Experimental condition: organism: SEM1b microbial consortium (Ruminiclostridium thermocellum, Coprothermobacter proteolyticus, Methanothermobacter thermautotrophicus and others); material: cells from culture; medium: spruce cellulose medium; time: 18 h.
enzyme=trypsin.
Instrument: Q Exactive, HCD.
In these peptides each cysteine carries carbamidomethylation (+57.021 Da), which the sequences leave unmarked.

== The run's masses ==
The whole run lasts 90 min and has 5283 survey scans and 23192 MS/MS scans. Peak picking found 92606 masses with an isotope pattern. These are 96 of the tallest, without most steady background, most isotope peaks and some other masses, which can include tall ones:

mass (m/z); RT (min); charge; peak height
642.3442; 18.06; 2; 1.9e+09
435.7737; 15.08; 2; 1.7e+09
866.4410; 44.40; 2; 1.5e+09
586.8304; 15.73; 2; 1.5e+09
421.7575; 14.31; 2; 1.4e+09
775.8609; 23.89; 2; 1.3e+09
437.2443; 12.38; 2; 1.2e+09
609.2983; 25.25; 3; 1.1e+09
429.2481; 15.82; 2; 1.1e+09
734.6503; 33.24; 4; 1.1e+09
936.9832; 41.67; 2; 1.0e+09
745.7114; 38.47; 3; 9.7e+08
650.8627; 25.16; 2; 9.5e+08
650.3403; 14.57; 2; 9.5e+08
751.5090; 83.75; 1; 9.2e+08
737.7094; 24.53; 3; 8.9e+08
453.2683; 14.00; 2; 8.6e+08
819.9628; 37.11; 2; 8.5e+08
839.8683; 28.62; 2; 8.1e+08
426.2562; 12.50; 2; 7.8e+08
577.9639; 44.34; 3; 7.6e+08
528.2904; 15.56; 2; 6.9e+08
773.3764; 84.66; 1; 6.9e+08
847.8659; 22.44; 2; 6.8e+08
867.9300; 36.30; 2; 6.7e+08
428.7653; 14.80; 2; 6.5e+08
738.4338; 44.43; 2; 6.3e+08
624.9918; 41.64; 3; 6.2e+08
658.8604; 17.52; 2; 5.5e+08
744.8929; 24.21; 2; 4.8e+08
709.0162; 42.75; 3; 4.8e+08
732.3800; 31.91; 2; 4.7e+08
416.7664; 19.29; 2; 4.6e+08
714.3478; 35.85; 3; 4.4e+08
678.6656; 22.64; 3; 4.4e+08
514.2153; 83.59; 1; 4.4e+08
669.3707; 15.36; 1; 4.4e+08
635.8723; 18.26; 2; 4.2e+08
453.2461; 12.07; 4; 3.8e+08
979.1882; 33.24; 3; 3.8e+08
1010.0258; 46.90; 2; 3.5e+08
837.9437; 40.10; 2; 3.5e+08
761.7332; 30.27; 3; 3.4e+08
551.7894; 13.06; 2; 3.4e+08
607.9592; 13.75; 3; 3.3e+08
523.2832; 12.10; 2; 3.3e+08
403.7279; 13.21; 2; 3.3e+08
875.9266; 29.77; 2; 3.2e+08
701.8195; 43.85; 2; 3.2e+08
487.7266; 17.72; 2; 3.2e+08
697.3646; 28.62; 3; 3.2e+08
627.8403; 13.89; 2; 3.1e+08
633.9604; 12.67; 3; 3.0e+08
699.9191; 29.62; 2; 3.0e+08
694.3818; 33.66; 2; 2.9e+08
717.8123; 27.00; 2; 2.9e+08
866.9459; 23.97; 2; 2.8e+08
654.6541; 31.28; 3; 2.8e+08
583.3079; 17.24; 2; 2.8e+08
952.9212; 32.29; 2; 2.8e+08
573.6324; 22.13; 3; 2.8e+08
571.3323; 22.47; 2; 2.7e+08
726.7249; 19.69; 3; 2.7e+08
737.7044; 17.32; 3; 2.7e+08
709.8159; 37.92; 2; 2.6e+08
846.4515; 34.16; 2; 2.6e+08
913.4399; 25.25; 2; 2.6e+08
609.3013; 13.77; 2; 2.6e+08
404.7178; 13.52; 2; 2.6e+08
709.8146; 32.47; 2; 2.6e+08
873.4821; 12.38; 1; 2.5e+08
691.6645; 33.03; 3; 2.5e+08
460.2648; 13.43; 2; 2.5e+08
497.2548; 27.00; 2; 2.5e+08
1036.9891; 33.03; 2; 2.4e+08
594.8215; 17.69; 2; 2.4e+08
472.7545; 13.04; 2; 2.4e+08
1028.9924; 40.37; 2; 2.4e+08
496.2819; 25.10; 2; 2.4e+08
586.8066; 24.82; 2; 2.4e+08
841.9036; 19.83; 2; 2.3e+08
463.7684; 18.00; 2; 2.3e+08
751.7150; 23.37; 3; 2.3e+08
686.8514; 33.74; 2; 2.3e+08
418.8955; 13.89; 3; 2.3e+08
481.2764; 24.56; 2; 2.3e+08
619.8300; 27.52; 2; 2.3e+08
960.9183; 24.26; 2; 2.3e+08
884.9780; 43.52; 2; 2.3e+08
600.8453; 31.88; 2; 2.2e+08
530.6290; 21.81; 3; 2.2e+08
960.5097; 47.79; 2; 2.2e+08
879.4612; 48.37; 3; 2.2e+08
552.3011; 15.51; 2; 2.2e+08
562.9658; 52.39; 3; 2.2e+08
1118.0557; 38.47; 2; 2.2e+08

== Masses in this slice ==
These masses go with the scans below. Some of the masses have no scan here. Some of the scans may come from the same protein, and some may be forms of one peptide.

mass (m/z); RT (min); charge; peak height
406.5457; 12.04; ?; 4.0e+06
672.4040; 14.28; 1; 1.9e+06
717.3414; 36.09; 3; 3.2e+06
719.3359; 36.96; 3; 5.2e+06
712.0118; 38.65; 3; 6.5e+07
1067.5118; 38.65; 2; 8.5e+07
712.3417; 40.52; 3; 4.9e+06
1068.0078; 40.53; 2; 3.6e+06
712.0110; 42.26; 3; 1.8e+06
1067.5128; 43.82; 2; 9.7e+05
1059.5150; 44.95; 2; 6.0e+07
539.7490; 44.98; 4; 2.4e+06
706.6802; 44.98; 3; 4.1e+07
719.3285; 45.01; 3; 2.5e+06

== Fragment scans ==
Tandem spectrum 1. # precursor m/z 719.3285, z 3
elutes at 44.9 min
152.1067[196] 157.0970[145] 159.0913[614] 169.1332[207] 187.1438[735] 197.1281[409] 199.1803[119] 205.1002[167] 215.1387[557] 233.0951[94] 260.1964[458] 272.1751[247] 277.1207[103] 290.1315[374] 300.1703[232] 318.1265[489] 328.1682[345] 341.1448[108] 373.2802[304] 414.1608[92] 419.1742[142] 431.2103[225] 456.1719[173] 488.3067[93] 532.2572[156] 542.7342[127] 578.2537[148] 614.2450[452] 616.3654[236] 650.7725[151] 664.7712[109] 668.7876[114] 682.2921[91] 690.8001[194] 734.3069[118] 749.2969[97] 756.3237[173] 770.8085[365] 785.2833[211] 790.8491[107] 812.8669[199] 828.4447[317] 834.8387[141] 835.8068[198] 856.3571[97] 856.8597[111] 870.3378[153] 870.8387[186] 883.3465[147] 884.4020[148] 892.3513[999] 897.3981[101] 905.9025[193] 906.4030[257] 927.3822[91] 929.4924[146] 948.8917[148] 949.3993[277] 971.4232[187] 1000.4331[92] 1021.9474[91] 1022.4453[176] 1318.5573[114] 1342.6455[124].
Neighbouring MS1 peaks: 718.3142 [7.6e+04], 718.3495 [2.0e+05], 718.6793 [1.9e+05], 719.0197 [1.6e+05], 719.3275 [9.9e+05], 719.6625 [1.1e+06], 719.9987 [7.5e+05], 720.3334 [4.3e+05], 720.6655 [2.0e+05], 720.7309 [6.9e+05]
Peak assignments: {"Imm-W": 159.09, "y3++": 187.14, "b2-H2O+": 197.13, "int TM-CO": 205.10, "b2+": 215.14, "int TM": 233.10, "y2+": 260.20, "int MW-CO": 290.13, "y5-NH3++": 300.17, "int MW": 318.13, "b3-H2O+": 328.17, "int PDQ": 341.14, "y3+": 373.28, "int TMW": 419.17, "int MWI": 431.21, "int PDQD": 456.17, "y4+": 488.31, "b4+": 532.26, "y5+": 616.37, "y12-NH3++": 682.29, "y12++": 690.80, "y13++": 756.32, "y14++": 812.87, "y7+": 828.44, "y15++": 905.90, "y15++ 13C": 906.40, "y8+": 929.49, "y16++": 971.42, "y17++": 1021.95, "y17++ 13C": 1022.45}
Sequence: LTMWIMPNSDTPDQDLLK with a calcium ion in place of two protons (+37.947 Da); the site is not settled
Probability: 0.90

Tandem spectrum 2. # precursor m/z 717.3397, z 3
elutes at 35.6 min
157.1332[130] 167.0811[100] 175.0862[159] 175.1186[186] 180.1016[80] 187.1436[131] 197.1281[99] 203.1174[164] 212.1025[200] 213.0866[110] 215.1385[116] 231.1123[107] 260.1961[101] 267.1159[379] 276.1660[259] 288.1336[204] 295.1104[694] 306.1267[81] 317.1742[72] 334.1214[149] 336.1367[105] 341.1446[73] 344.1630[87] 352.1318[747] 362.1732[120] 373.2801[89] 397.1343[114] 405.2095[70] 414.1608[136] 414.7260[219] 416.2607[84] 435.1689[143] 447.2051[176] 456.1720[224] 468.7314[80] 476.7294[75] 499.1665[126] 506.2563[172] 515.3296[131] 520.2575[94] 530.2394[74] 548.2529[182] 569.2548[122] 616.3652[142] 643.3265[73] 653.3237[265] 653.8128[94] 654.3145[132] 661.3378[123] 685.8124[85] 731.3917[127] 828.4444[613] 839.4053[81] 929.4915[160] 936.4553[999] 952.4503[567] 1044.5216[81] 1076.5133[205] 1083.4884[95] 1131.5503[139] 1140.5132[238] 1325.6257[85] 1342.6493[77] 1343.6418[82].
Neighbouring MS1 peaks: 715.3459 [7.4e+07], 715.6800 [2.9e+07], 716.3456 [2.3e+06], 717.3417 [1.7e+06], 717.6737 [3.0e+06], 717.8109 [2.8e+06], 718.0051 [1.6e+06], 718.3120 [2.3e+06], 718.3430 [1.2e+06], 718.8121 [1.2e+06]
Compared with scan 1, this peptide measures about 5.97 Da lighter. Recurring here: scan 1's b2+, y2+, y3+, y3++, y5+, y7+ and y8+.
Peak assignments: {"y3++": 187.14, "b2-H2O+": 197.13, "b2+": 215.14, "y2+": 260.20, "int PDQ": 341.14, "b3-H2O+": 344.16, "b3+": 362.17, "y3+": 373.28, "int PNSD": 414.16, "y7++": 414.73, "int TM(+15.99)W": 435.17, "int M(+15.99)WI": 447.21, "int PDQD": 456.17, "a4+": 520.26, "b4-H2O+": 530.24, "b4+": 548.25, "int PDQDL": 569.25, "y5+": 616.37, "b5-H2O+": 643.33, "b5+": 661.34, "y6+": 731.39, "y7+": 828.44, "y8+": 929.49, "y9+": 1044.52, "y10+": 1131.55, "y12-NH3+": 1325.63, "y12+": 1342.65, "y12+ 13C": 1343.64}
Sequence: LTM(+15.99)WIM(+15.99)PNSDTPDQDLLK
Probability: 0.99

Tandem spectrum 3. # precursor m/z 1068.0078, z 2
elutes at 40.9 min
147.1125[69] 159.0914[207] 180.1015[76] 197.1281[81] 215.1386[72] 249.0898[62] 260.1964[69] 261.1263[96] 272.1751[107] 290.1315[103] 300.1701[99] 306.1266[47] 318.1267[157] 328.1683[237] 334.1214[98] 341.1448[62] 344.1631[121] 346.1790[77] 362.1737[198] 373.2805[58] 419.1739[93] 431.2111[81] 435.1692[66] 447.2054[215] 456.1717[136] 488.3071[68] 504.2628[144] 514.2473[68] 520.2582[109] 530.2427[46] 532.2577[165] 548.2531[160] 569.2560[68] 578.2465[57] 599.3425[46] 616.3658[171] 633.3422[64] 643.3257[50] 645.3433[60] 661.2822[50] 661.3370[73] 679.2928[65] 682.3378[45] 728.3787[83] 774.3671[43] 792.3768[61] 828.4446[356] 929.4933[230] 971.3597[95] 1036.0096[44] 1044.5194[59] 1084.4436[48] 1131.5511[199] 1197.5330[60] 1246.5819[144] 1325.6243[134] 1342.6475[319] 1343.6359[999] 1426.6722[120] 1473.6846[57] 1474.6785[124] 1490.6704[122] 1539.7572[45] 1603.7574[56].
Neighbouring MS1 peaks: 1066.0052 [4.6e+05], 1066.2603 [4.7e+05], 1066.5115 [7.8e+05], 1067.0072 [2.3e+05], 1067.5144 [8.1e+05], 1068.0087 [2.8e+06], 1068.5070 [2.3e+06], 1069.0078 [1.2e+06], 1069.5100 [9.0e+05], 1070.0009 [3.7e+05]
Against scan 2, the neutral mass is about 15.00 Da lighter. Recurring here: that scan's b5+, y2+, y3+, y5+, y7+, y8+, y9+ and y10+.
Peak assignments: {"y1+": 147.11, "Imm-W": 159.09, "b2-H2O+": 197.13, "b2+": 215.14, "int TM(+15.99)": 249.09, "y2+": 260.20, "int WI-CO": 272.18, "int WI": 300.17, "int M(+15.99)W-CO": 306.13, "int M(+15.99)W": 334.12, "int PDQ": 341.14, "b3-H2O+": 344.16, "b3+": 362.17, "y3+": 373.28, "int WIM": 431.21, "int TM(+15.99)W": 435.17, "int M(+15.99)WI": 447.21, "int PDQD": 456.17, "y4+": 488.31, "y9-NH3++": 514.25, "a4+": 520.26, "b4-H2O+": 530.24, "b4+": 548.25, "int PDQDL": 569.26, "int M(+15.99)WIM": 578.25, "y5-NH3+": 599.34, "y5+": 616.37, "a5+": 633.34, "b5-H2O+": 643.33, "b5+": 661.34, "int PDQDLL": 682.34, "b6-CH4SO+": 728.38, "b6-H2O+": 774.37, "b6+": 792.38, "y7+": 828.44, "y8+": 929.49, "precursor-CH4SO++": 1036.01, "y9+": 1044.52, "y10+": 1131.55, "y11+": 1246.58, "y12-H2O+": 1325.62, "y12+": 1343.64, "y13+": 1474.68}
Sequence: LTM(+15.99)WIMPN(+0.98)SDTPDQDLLK
Probability: 0.70
Alternative assignments: LTMWIM(+15.99)PN(+0.98)SDTPDQDLLK, 0.20; LTMW(+15.99)IMPN(+0.98)SDTPDQDLLK, 0.05
The peaks do not settle the modification site.

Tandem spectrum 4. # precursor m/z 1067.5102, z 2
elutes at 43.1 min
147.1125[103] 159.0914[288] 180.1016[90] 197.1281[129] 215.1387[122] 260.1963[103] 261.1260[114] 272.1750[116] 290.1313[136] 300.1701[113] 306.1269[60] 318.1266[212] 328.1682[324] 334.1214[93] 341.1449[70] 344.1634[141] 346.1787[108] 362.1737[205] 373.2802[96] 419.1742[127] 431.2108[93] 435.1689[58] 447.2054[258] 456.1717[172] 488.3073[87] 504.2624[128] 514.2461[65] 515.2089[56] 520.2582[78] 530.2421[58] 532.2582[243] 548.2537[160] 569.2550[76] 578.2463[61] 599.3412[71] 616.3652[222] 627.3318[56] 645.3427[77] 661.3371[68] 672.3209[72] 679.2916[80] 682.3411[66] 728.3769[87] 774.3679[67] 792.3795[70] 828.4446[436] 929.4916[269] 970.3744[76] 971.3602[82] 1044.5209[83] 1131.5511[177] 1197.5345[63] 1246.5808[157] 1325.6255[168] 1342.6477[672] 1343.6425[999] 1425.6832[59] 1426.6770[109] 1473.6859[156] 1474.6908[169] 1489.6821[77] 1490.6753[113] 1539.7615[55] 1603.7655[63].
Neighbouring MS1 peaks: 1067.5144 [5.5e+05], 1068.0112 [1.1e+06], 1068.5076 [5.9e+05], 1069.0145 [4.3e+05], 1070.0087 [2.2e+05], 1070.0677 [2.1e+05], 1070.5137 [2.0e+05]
Relative to scan 2, the neutral mass is about 15.99 Da lighter. Shared peaks include scan 2's y2+, y3+, y5+, y7+, y8+, y9+, y10+ and y12+. Moved by the same mass: that scan's b3+ to 346.18, b4+ to 532.26, b5+ to 645.34.
Peak assignments: {"y1+": 147.11, "Imm-W": 159.09, "b2-H2O+": 197.13, "b2+": 215.14, "y2+": 260.20, "int IM(+15.99)": 261.13, "int WI-CO": 272.18, "int MW-CO": 290.13, "int WI": 300.17, "int MW": 318.13, "b3-H2O+": 328.17, "int PDQ": 341.14, "b3+": 346.18, "y3+": 373.28, "int TMW": 419.17, "int MWI": 431.21, "int WIM(+15.99)": 447.21, "int PDQD": 456.17, "y4+": 488.31, "a4+": 504.26, "b4-H2O+": 514.25, "int PNSDT": 515.21, "b4+": 532.26, "int PDQDL": 569.26, "int MWIM(+15.99)": 578.25, "y5-NH3+": 599.34, "y5+": 616.37, "b5-H2O+": 627.33, "b5+": 645.34, "int PDQDLL": 682.34, "b6-CH4SO+": 728.38, "b6-H2O+": 774.37, "b6+": 792.38, "y7+": 828.44, "y8+": 929.49, "y9+": 1044.52, "y10+": 1131.55, "y12-NH3+": 1325.63, "y12+": 1342.65, "y12+ 13C": 1343.64, "y13-CH4SO+": 1425.68, "y13+": 1489.68, "y13+ 13C": 1490.68}
Sequence: LTMWIM(+15.99)PNSDTPDQDLLK
Probability: 0.70
Alternative assignments: LTM(+15.99)WIMPNSDTPDQDLLK, 0.25
The peaks do not settle the modification site.

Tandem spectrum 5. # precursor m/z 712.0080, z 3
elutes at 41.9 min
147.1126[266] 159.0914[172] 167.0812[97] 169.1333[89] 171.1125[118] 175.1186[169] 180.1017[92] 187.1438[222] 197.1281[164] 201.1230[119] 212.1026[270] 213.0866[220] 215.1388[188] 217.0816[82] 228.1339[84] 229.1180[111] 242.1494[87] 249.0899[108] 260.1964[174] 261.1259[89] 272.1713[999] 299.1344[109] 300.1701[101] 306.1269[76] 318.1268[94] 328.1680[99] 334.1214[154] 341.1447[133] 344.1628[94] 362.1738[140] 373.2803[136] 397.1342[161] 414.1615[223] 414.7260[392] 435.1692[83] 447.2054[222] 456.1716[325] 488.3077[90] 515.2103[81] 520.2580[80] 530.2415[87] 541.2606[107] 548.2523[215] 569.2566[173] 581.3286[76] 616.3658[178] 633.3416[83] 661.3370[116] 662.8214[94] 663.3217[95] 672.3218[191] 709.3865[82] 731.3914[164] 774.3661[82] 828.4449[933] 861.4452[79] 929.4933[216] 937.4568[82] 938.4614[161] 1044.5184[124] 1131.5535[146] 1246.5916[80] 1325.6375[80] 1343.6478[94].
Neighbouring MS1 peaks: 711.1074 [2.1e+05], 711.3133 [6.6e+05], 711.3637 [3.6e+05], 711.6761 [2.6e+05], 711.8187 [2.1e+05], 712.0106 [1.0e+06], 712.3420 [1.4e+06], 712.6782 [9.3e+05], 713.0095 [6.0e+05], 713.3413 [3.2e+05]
Relative to scan 2, this peptide measures about 16.00 Da lighter. The peaks in common include that scan's y3++, y5+, y6+, y7+, y7++, y8+, y9+ and y10+.
Peak assignments: {"y1+": 147.11, "Imm-W": 159.09, "y3++": 187.14, "b2-H2O+": 197.13, "int DL-CO": 201.12, "int PN": 212.10, "int PD": 213.09, "b2+": 215.14, "int DT": 217.08, "int DL": 229.12, "int TM(+15.99)": 249.09, "y2+": 260.20, "int PNS": 299.13, "y5-NH3++": 300.17, "int M(+15.99)W-CO": 306.13, "int M(+15.99)W": 334.12, "int PDQ": 341.14, "b3-H2O+": 344.16, "b3+": 362.17, "y3+": 373.28, "int PNSD": 414.16, "y7++": 414.73, "int TM(+15.99)W": 435.17, "int M(+15.99)WI": 447.21, "int PDQD": 456.17, "y4+": 488.31, "int PNSDT": 515.21, "a4+": 520.26, "b4-H2O+": 530.24, "b4+": 548.25, "int PDQDL": 569.26, "y5+": 616.37, "a5+": 633.34, "b5+": 661.34, "y12-H2O++": 662.82, "y12-H2O++ 13C": 663.32, "y6+": 731.39, "b6-H2O+": 774.37, "y7+": 828.44, "y8+": 929.49, "y9+": 1044.52, "y10+": 1131.55}
Sequence: LTM(+15.99)WIMPNSDTPDQDLLK
Probability: 0.99

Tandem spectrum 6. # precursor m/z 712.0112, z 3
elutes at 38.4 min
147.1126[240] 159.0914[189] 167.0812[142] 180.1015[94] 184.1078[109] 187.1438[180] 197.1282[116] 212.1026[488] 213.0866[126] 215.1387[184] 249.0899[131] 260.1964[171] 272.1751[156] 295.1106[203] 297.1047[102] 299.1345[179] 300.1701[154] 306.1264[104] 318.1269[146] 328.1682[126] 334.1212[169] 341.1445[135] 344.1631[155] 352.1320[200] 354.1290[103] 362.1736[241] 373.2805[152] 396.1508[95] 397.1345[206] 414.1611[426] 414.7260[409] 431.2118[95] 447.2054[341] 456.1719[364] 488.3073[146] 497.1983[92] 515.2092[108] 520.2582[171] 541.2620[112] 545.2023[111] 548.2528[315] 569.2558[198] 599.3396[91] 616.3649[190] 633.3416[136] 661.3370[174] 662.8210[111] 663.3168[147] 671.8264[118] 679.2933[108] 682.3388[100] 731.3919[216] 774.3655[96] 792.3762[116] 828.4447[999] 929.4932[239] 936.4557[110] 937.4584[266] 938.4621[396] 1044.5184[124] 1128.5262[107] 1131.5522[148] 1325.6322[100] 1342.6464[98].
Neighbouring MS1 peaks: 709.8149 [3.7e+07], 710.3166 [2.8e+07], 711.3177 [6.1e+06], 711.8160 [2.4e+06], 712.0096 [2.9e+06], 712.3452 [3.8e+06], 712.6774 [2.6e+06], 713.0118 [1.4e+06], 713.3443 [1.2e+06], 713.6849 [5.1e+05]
The same precursor as scan 5, but 4 min earlier. Recurring here: scan 5's y4+, y5+, y6+, y7+, y7++, y8+, y9+ and y10+.
Peak assignments: {"y1+": 147.11, "Imm-W": 159.09, "int PN-CO": 184.11, "y3++": 187.14, "b2-H2O+": 197.13, "int PN": 212.10, "int PD": 213.09, "b2+": 215.14, "int TM(+15.99)": 249.09, "y2+": 260.20, "int PNS": 299.13, "y5-NH3++": 300.17, "int M(+15.99)W-CO": 306.13, "int M(+15.99)W": 334.12, "int PDQ": 341.14, "b3-H2O+": 344.16, "b3+": 362.17, "y3+": 373.28, "int PNSD": 414.16, "y7++": 414.73, "int WIM": 431.21, "int M(+15.99)WI": 447.21, "int PDQD": 456.17, "y4+": 488.31, "int PNSDT": 515.21, "a4+": 520.26, "b4+": 548.25, "int PDQDL": 569.26, "y5-NH3+": 599.34, "y5+": 616.36, "a5+": 633.34, "b5+": 661.34, "y12-H2O++": 662.82, "y12-NH3++": 663.32, "y12++": 671.83, "int PDQDLL": 682.34, "y6+": 731.39, "b6-H2O+": 774.37, "b6+": 792.38, "y7+": 828.44, "y8+": 929.49, "y9+": 1044.52, "y10+": 1131.55, "y12+": 1342.65}
Sequence: LTM(+15.99)WIMPNSDTPDQDLLK
Probability: 0.99

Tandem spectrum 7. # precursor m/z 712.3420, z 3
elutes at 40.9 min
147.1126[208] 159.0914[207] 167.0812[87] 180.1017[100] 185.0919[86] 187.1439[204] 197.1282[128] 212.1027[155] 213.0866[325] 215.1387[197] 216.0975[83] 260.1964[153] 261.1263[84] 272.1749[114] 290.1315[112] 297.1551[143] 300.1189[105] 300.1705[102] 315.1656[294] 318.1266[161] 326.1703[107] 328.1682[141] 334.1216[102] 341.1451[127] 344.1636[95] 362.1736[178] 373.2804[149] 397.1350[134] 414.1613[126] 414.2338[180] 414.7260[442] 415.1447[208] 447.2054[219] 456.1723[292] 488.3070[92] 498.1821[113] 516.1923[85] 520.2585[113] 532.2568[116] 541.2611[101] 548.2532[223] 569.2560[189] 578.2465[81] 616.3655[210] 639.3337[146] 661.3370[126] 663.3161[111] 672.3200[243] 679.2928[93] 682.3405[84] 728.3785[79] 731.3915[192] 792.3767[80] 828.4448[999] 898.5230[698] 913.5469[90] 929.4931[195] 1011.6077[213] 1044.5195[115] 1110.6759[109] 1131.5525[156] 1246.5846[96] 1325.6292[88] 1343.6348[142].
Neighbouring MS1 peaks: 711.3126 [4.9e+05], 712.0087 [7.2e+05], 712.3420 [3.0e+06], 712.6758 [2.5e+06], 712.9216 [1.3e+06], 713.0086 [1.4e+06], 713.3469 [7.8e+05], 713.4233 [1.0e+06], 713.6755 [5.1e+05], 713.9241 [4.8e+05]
Compared with scan 6, the neutral mass is about 0.99 Da heavier. The peaks in common include scan 6's y4+, y5+, y6+, y7+, y7++, y8+, y9+ and y10+. Moved by the same mass, divided by the ion's charge: scan 6's y12+ to 1343.63, y12++ to 672.32.
Peak assignments: {"y1+": 147.11, "Imm-W": 159.09, "int PN(+0.98)-CO": 185.09, "y3++": 187.14, "b2-H2O+": 197.13, "int PN(+0.98)": 213.09, "b2+": 215.14, "y2+": 260.20, "int PN(+0.98)S": 300.12, "y5-NH3++": 300.17, "int M(+15.99)W": 334.12, "int PDQ": 341.15, "b3-H2O+": 344.16, "b3+": 362.17, "y3+": 373.28, "y7++": 414.73, "int PN(+0.98)SD": 415.14, "int M(+15.99)WI": 447.21, "int PDQD": 456.17, "y4+": 488.31, "int PN(+0.98)SDT": 516.19, "a4+": 520.26, "b4+": 548.25, "int PDQDL": 569.26, "int M(+15.99)WIM": 578.25, "y5+": 616.37, "b5+": 661.34, "y12-H2O++": 663.32, "y12++": 672.32, "int PDQDLL": 682.34, "b6-CH4SO+": 728.38, "y6+": 731.39, "b6+": 792.38, "y7+": 828.44, "y8+": 929.49, "y9+": 1044.52, "y10+": 1131.55, "y11+": 1246.58, "y12-H2O+": 1325.63, "y12+": 1343.63}
Sequence: LTM(+15.99)WIMPN(+0.98)SDTPDQDLLK
Probability: 0.95

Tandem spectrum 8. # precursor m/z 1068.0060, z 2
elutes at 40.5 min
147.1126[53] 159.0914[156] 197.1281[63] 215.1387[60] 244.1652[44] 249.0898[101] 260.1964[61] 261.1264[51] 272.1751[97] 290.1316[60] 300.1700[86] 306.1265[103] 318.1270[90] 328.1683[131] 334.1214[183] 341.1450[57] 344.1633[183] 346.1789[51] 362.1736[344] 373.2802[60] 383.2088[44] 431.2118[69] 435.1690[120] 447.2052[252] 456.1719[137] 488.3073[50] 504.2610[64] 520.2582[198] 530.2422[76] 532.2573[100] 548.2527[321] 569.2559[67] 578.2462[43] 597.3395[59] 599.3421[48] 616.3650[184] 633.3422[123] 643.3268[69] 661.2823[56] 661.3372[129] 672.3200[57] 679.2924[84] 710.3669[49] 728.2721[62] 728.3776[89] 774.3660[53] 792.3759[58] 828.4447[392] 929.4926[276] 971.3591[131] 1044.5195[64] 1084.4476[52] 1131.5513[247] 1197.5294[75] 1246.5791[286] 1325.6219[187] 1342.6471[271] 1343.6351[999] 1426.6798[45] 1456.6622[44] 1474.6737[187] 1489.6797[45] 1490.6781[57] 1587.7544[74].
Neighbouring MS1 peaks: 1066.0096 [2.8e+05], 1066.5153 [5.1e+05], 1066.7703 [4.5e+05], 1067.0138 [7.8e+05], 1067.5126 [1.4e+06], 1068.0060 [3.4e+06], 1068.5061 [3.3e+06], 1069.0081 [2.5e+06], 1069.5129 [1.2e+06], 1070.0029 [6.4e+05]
Same neutral mass as scan 7, in a different charge state and at about the same time. Shared peaks include that scan's y5+, y7+, y8+, y9+, y10+, y11+, y12+ and y12++.
Peak assignments: {"y1+": 147.11, "Imm-W": 159.09, "b2-H2O+": 197.13, "b2+": 215.14, "int TM(+15.99)": 249.09, "y2+": 260.20, "int WI-CO": 272.18, "int WI": 300.17, "int M(+15.99)W-CO": 306.13, "int M(+15.99)W": 334.12, "int PDQ": 341.15, "b3-H2O+": 344.16, "b3+": 362.17, "y3+": 373.28, "int WIM": 431.21, "int TM(+15.99)W": 435.17, "int M(+15.99)WI": 447.21, "int PDQD": 456.17, "y4+": 488.31, "a4+": 520.26, "b4-H2O+": 530.24, "b4+": 548.25, "int PDQDL": 569.26, "int M(+15.99)WIM": 578.25, "b5-CH4SO+": 597.34, "y5-NH3+": 599.34, "y5+": 616.37, "a5+": 633.34, "b5-H2O+": 643.33, "b5+": 661.34, "y12++": 672.32, "b6-CH4SO+": 728.38, "b6-H2O+": 774.37, "b6+": 792.38, "y7+": 828.44, "y8+": 929.49, "y9+": 1044.52, "y10+": 1131.55, "y11+": 1246.58, "y12-H2O+": 1325.62, "y12+": 1343.64, "y13-H2O+": 1456.66, "y13+": 1474.67, "y14+": 1587.75}
Sequence: LTM(+15.99)WIMPN(+0.98)SDTPDQDLLK
Probability: 0.90
Alternative assignments: LTMW(+15.99)IMPN(+0.98)SDTPDQDLLK, 0.10
The peaks do not settle the modification site.

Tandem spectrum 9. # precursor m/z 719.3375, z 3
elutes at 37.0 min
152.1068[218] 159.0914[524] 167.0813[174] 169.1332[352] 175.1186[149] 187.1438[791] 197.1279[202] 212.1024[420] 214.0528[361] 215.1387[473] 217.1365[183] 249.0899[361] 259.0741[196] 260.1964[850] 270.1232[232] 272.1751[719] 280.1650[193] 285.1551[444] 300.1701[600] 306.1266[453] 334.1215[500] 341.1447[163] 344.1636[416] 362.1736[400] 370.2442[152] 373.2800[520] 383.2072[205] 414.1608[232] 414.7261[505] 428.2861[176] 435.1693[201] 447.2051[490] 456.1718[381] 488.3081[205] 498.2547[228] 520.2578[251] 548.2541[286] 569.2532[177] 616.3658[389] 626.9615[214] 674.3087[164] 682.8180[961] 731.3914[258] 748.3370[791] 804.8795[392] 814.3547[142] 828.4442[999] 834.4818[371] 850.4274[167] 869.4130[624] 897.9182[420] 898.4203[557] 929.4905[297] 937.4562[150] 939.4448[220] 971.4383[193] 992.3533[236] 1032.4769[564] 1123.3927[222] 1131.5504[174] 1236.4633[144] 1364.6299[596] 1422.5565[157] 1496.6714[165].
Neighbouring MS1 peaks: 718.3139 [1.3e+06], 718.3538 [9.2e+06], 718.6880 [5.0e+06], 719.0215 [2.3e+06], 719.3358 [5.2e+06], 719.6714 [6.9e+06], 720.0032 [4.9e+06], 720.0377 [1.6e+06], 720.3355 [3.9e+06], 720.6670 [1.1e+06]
Relative to scan 2, the neutral mass is about 5.99 Da heavier. The peaks in common include scan 2's y2+, y3+, y3++, y5+, y6+, y7+, y7++ and y8+.
Peak assignments: {"Imm-W": 159.09, "y3++": 187.14, "b2-H2O+": 197.13, "int PN": 212.10, "b2+": 215.14, "int TM(+15.99)": 249.09, "y2+": 260.20, "y5-NH3++": 300.17, "int M(+15.99)W-CO": 306.13, "int M(+15.99)W": 334.12, "int PDQ": 341.14, "b3-H2O+": 344.16, "b3+": 362.17, "y3+": 373.28, "y7++": 414.73, "int TM(+15.99)W": 435.17, "int M(+15.99)WI": 447.21, "int PDQD": 456.17, "y4+": 488.31, "a4+": 520.26, "b4+": 548.25, "int PDQDL": 569.25, "y5+": 616.37, "y12-NH3++": 674.31, "y12++": 682.82, "y6+": 731.39, "y13++": 748.34, "y14++": 804.88, "y7+": 828.44, "y15++": 897.92, "y15++ 13C": 898.42, "y8+": 929.49, "y16++": 971.44, "y12+": 1364.63}
Sequence: LTM(+15.99)WIMPNSDTPDQDLLK, carrying a sodium ion in place of a proton (+21.982 Da) at an undetermined site
Probability: 0.90

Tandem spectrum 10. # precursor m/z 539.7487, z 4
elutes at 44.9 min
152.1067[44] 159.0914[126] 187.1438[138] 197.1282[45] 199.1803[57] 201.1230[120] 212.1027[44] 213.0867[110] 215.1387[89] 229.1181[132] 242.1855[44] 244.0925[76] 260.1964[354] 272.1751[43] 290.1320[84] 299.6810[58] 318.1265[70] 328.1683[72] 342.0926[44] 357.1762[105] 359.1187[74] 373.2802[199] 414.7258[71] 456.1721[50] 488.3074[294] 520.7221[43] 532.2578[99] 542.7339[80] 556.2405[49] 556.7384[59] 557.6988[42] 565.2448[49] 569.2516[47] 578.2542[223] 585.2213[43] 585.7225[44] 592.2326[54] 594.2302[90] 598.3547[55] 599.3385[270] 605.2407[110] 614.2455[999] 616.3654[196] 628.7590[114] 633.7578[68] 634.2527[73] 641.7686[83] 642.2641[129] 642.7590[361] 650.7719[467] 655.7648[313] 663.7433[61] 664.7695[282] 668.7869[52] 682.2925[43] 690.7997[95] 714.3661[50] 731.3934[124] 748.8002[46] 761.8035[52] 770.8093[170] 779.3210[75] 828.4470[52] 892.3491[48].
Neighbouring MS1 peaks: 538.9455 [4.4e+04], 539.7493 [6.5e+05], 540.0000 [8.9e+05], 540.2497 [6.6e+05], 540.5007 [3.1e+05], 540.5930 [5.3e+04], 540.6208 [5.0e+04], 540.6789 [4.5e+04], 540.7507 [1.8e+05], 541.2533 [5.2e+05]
The same neutral mass as scan 1, at another charge and at about the same time. The peaks in common include scan 1's b4+, y2+, y3+, y3++, y4+, y5+, y7+ and y12++.
Peak assignments: {"Imm-W": 159.09, "y3++": 187.14, "b2-H2O+": 197.13, "b2+": 215.14, "y2-H2O+": 242.19, "y2+": 260.20, "y5-H2O++": 299.68, "b3-H2O+": 328.17, "int QDL": 357.18, "int DQD": 359.12, "y3+": 373.28, "y7++": 414.73, "int PDQD": 456.17, "y4+": 488.31, "b4+": 532.26, "int PDQDL": 569.25, "y5-H2O+": 598.35, "y5-NH3+": 599.34, "y5+": 616.37, "y11-NH3++": 633.76, "y12-NH3++": 682.29, "y12++": 690.80, "y6-NH3+": 714.37, "y6+": 731.39, "y7+": 828.45}
Sequence: LTMWIMPNSDTPDQDLLK and a calcium ion in place of two protons (+37.947 Da), position not fixed by the fragments
Probability: 0.90

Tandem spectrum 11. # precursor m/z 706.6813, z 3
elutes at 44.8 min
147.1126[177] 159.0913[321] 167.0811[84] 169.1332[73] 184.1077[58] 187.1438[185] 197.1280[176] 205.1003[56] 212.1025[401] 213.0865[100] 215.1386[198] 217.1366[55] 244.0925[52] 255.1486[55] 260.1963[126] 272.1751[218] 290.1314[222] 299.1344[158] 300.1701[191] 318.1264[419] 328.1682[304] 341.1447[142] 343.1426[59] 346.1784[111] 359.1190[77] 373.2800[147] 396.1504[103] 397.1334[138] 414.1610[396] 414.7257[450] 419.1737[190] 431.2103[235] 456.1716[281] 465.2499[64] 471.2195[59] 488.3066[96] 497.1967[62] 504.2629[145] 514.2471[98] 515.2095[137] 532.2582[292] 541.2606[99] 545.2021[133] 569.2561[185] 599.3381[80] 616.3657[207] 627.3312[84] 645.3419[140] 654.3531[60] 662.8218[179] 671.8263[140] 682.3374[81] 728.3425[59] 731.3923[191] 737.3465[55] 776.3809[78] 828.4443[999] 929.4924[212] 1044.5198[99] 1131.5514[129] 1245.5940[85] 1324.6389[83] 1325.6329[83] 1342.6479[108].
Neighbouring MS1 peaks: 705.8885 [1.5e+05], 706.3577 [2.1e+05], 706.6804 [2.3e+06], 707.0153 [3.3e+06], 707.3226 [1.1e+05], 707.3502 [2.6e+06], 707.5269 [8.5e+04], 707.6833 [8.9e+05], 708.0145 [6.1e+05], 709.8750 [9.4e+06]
Relative to scan 5, the neutral mass is about 15.98 Da lighter. The peaks in common include scan 5's y4+, y5+, y6+, y7+, y7++, y8+, y9+ and y10+. Shifted by that mass: scan 5's b5+ to 645.34.
Peak assignments: {"y1+": 147.11, "Imm-W": 159.09, "int PN-CO": 184.11, "y3++": 187.14, "b2-H2O+": 197.13, "int PN": 212.10, "int PD": 213.09, "b2+": 215.14, "int DQ": 244.09, "y2+": 260.20, "int MW-CO": 290.13, "int PNS": 299.13, "y5-NH3++": 300.17, "int MW": 318.13, "b3-H2O+": 328.17, "int PDQ": 341.14, "int MPN": 343.14, "b3+": 346.18, "int DQD": 359.12, "y3+": 373.28, "int PNSD": 414.16, "y7++": 414.73, "int TMW": 419.17, "int MWI": 431.21, "int PDQD": 456.17, "y8++": 465.25, "y4+": 488.31, "a4+": 504.26, "b4-H2O+": 514.25, "int PNSDT": 515.21, "b4+": 532.26, "int PDQDL": 569.26, "y5-NH3+": 599.34, "y5+": 616.37, "b5-H2O+": 627.33, "b5+": 645.34, "y12-H2O++": 662.82, "y12++": 671.83, "int PDQDLL": 682.34, "y13-H2O++": 728.34, "y6+": 731.39, "y13++": 737.35, "b6+": 776.38, "y7+": 828.44, "y8+": 929.49, "y9+": 1044.52, "y10+": 1131.55, "y11+": 1245.59, "y12-H2O+": 1324.64, "y12-H2O+ 13C": 1325.63, "y12+": 1342.65}
Sequence: LTMWIMPNSDTPDQDLLK
Probability: 0.99

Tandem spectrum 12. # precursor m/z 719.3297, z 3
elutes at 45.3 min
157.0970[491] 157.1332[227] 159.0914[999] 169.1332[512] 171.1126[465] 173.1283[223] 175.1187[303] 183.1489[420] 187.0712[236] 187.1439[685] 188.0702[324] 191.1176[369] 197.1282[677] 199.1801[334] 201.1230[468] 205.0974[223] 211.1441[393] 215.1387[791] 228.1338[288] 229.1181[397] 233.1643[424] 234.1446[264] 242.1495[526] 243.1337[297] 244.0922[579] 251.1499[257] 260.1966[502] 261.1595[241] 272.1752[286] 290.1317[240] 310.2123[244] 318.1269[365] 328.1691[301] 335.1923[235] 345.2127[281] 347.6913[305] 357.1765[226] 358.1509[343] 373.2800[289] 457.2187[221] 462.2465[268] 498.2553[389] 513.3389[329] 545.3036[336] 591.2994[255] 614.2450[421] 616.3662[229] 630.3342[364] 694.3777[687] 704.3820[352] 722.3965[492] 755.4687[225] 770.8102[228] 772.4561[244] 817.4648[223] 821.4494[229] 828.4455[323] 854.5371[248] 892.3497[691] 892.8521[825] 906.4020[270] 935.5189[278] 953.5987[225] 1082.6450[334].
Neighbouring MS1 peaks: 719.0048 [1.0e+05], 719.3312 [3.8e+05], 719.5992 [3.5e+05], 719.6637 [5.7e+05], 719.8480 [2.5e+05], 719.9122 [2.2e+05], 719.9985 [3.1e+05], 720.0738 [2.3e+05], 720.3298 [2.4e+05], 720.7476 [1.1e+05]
Peak assignments: {"Imm-W": 159.09, "y3++": 187.14, "b2-H2O+": 197.13, "b2+": 215.14, "y2+": 260.20, "b3-H2O+": 328.17, "int QDL": 357.18, "y3+": 373.28, "y5+": 616.37, "y7+": 828.45}
Sequence: LTMWIMPNSDTPDQDLLK with a calcium ion in place of two protons (+37.947 Da); the site is not settled
Probability: 0.40

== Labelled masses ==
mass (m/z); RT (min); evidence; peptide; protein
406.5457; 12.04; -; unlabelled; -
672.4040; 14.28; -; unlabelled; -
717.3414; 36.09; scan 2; LTM(+15.99)WIM(+15.99)PNSDTPDQDLLK; Extracellular solute-binding protein family 1 (A3DE73)
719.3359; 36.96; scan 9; LTM(+15.99)WIMPNSDTPDQDLLK plus a sodium ion in place of a proton (+21.982 Da), site not determined; Extracellular solute-binding protein family 1 (A3DE73)
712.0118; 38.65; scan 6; LTM(+15.99)WIMPNSDTPDQDLLK; Extracellular solute-binding protein family 1 (A3DE73)
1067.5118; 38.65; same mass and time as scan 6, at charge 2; LTM(+15.99)WIMPNSDTPDQDLLK; Extracellular solute-binding protein family 1 (A3DE73)
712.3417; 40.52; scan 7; LTM(+15.99)WIMPN(+0.98)SDTPDQDLLK; Extracellular solute-binding protein family 1 (A3DE73)
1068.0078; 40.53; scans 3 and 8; LTM(+15.99)WIMPN(+0.98)SDTPDQDLLK (site uncertain); Extracellular solute-binding protein family 1 (A3DE73)
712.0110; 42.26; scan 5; LTM(+15.99)WIMPNSDTPDQDLLK; Extracellular solute-binding protein family 1 (A3DE73)
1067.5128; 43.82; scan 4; LTMWIM(+15.99)PNSDTPDQDLLK (site uncertain); Extracellular solute-binding protein family 1 (A3DE73)
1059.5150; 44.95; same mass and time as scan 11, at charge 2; LTMWIMPNSDTPDQDLLK; Extracellular solute-binding protein family 1 (A3DE73)
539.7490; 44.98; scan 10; LTMWIMPNSDTPDQDLLK and a calcium ion in place of two protons (+37.947 Da), position not fixed by the fragments; Extracellular solute-binding protein family 1 (A3DE73)
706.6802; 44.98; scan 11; LTMWIMPNSDTPDQDLLK; Extracellular solute-binding protein family 1 (A3DE73)
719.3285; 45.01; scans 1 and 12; LTMWIMPNSDTPDQDLLK and a calcium ion in place of two protons (+37.947 Da), position not fixed by the fragments; Extracellular solute-binding protein family 1 (A3DE73)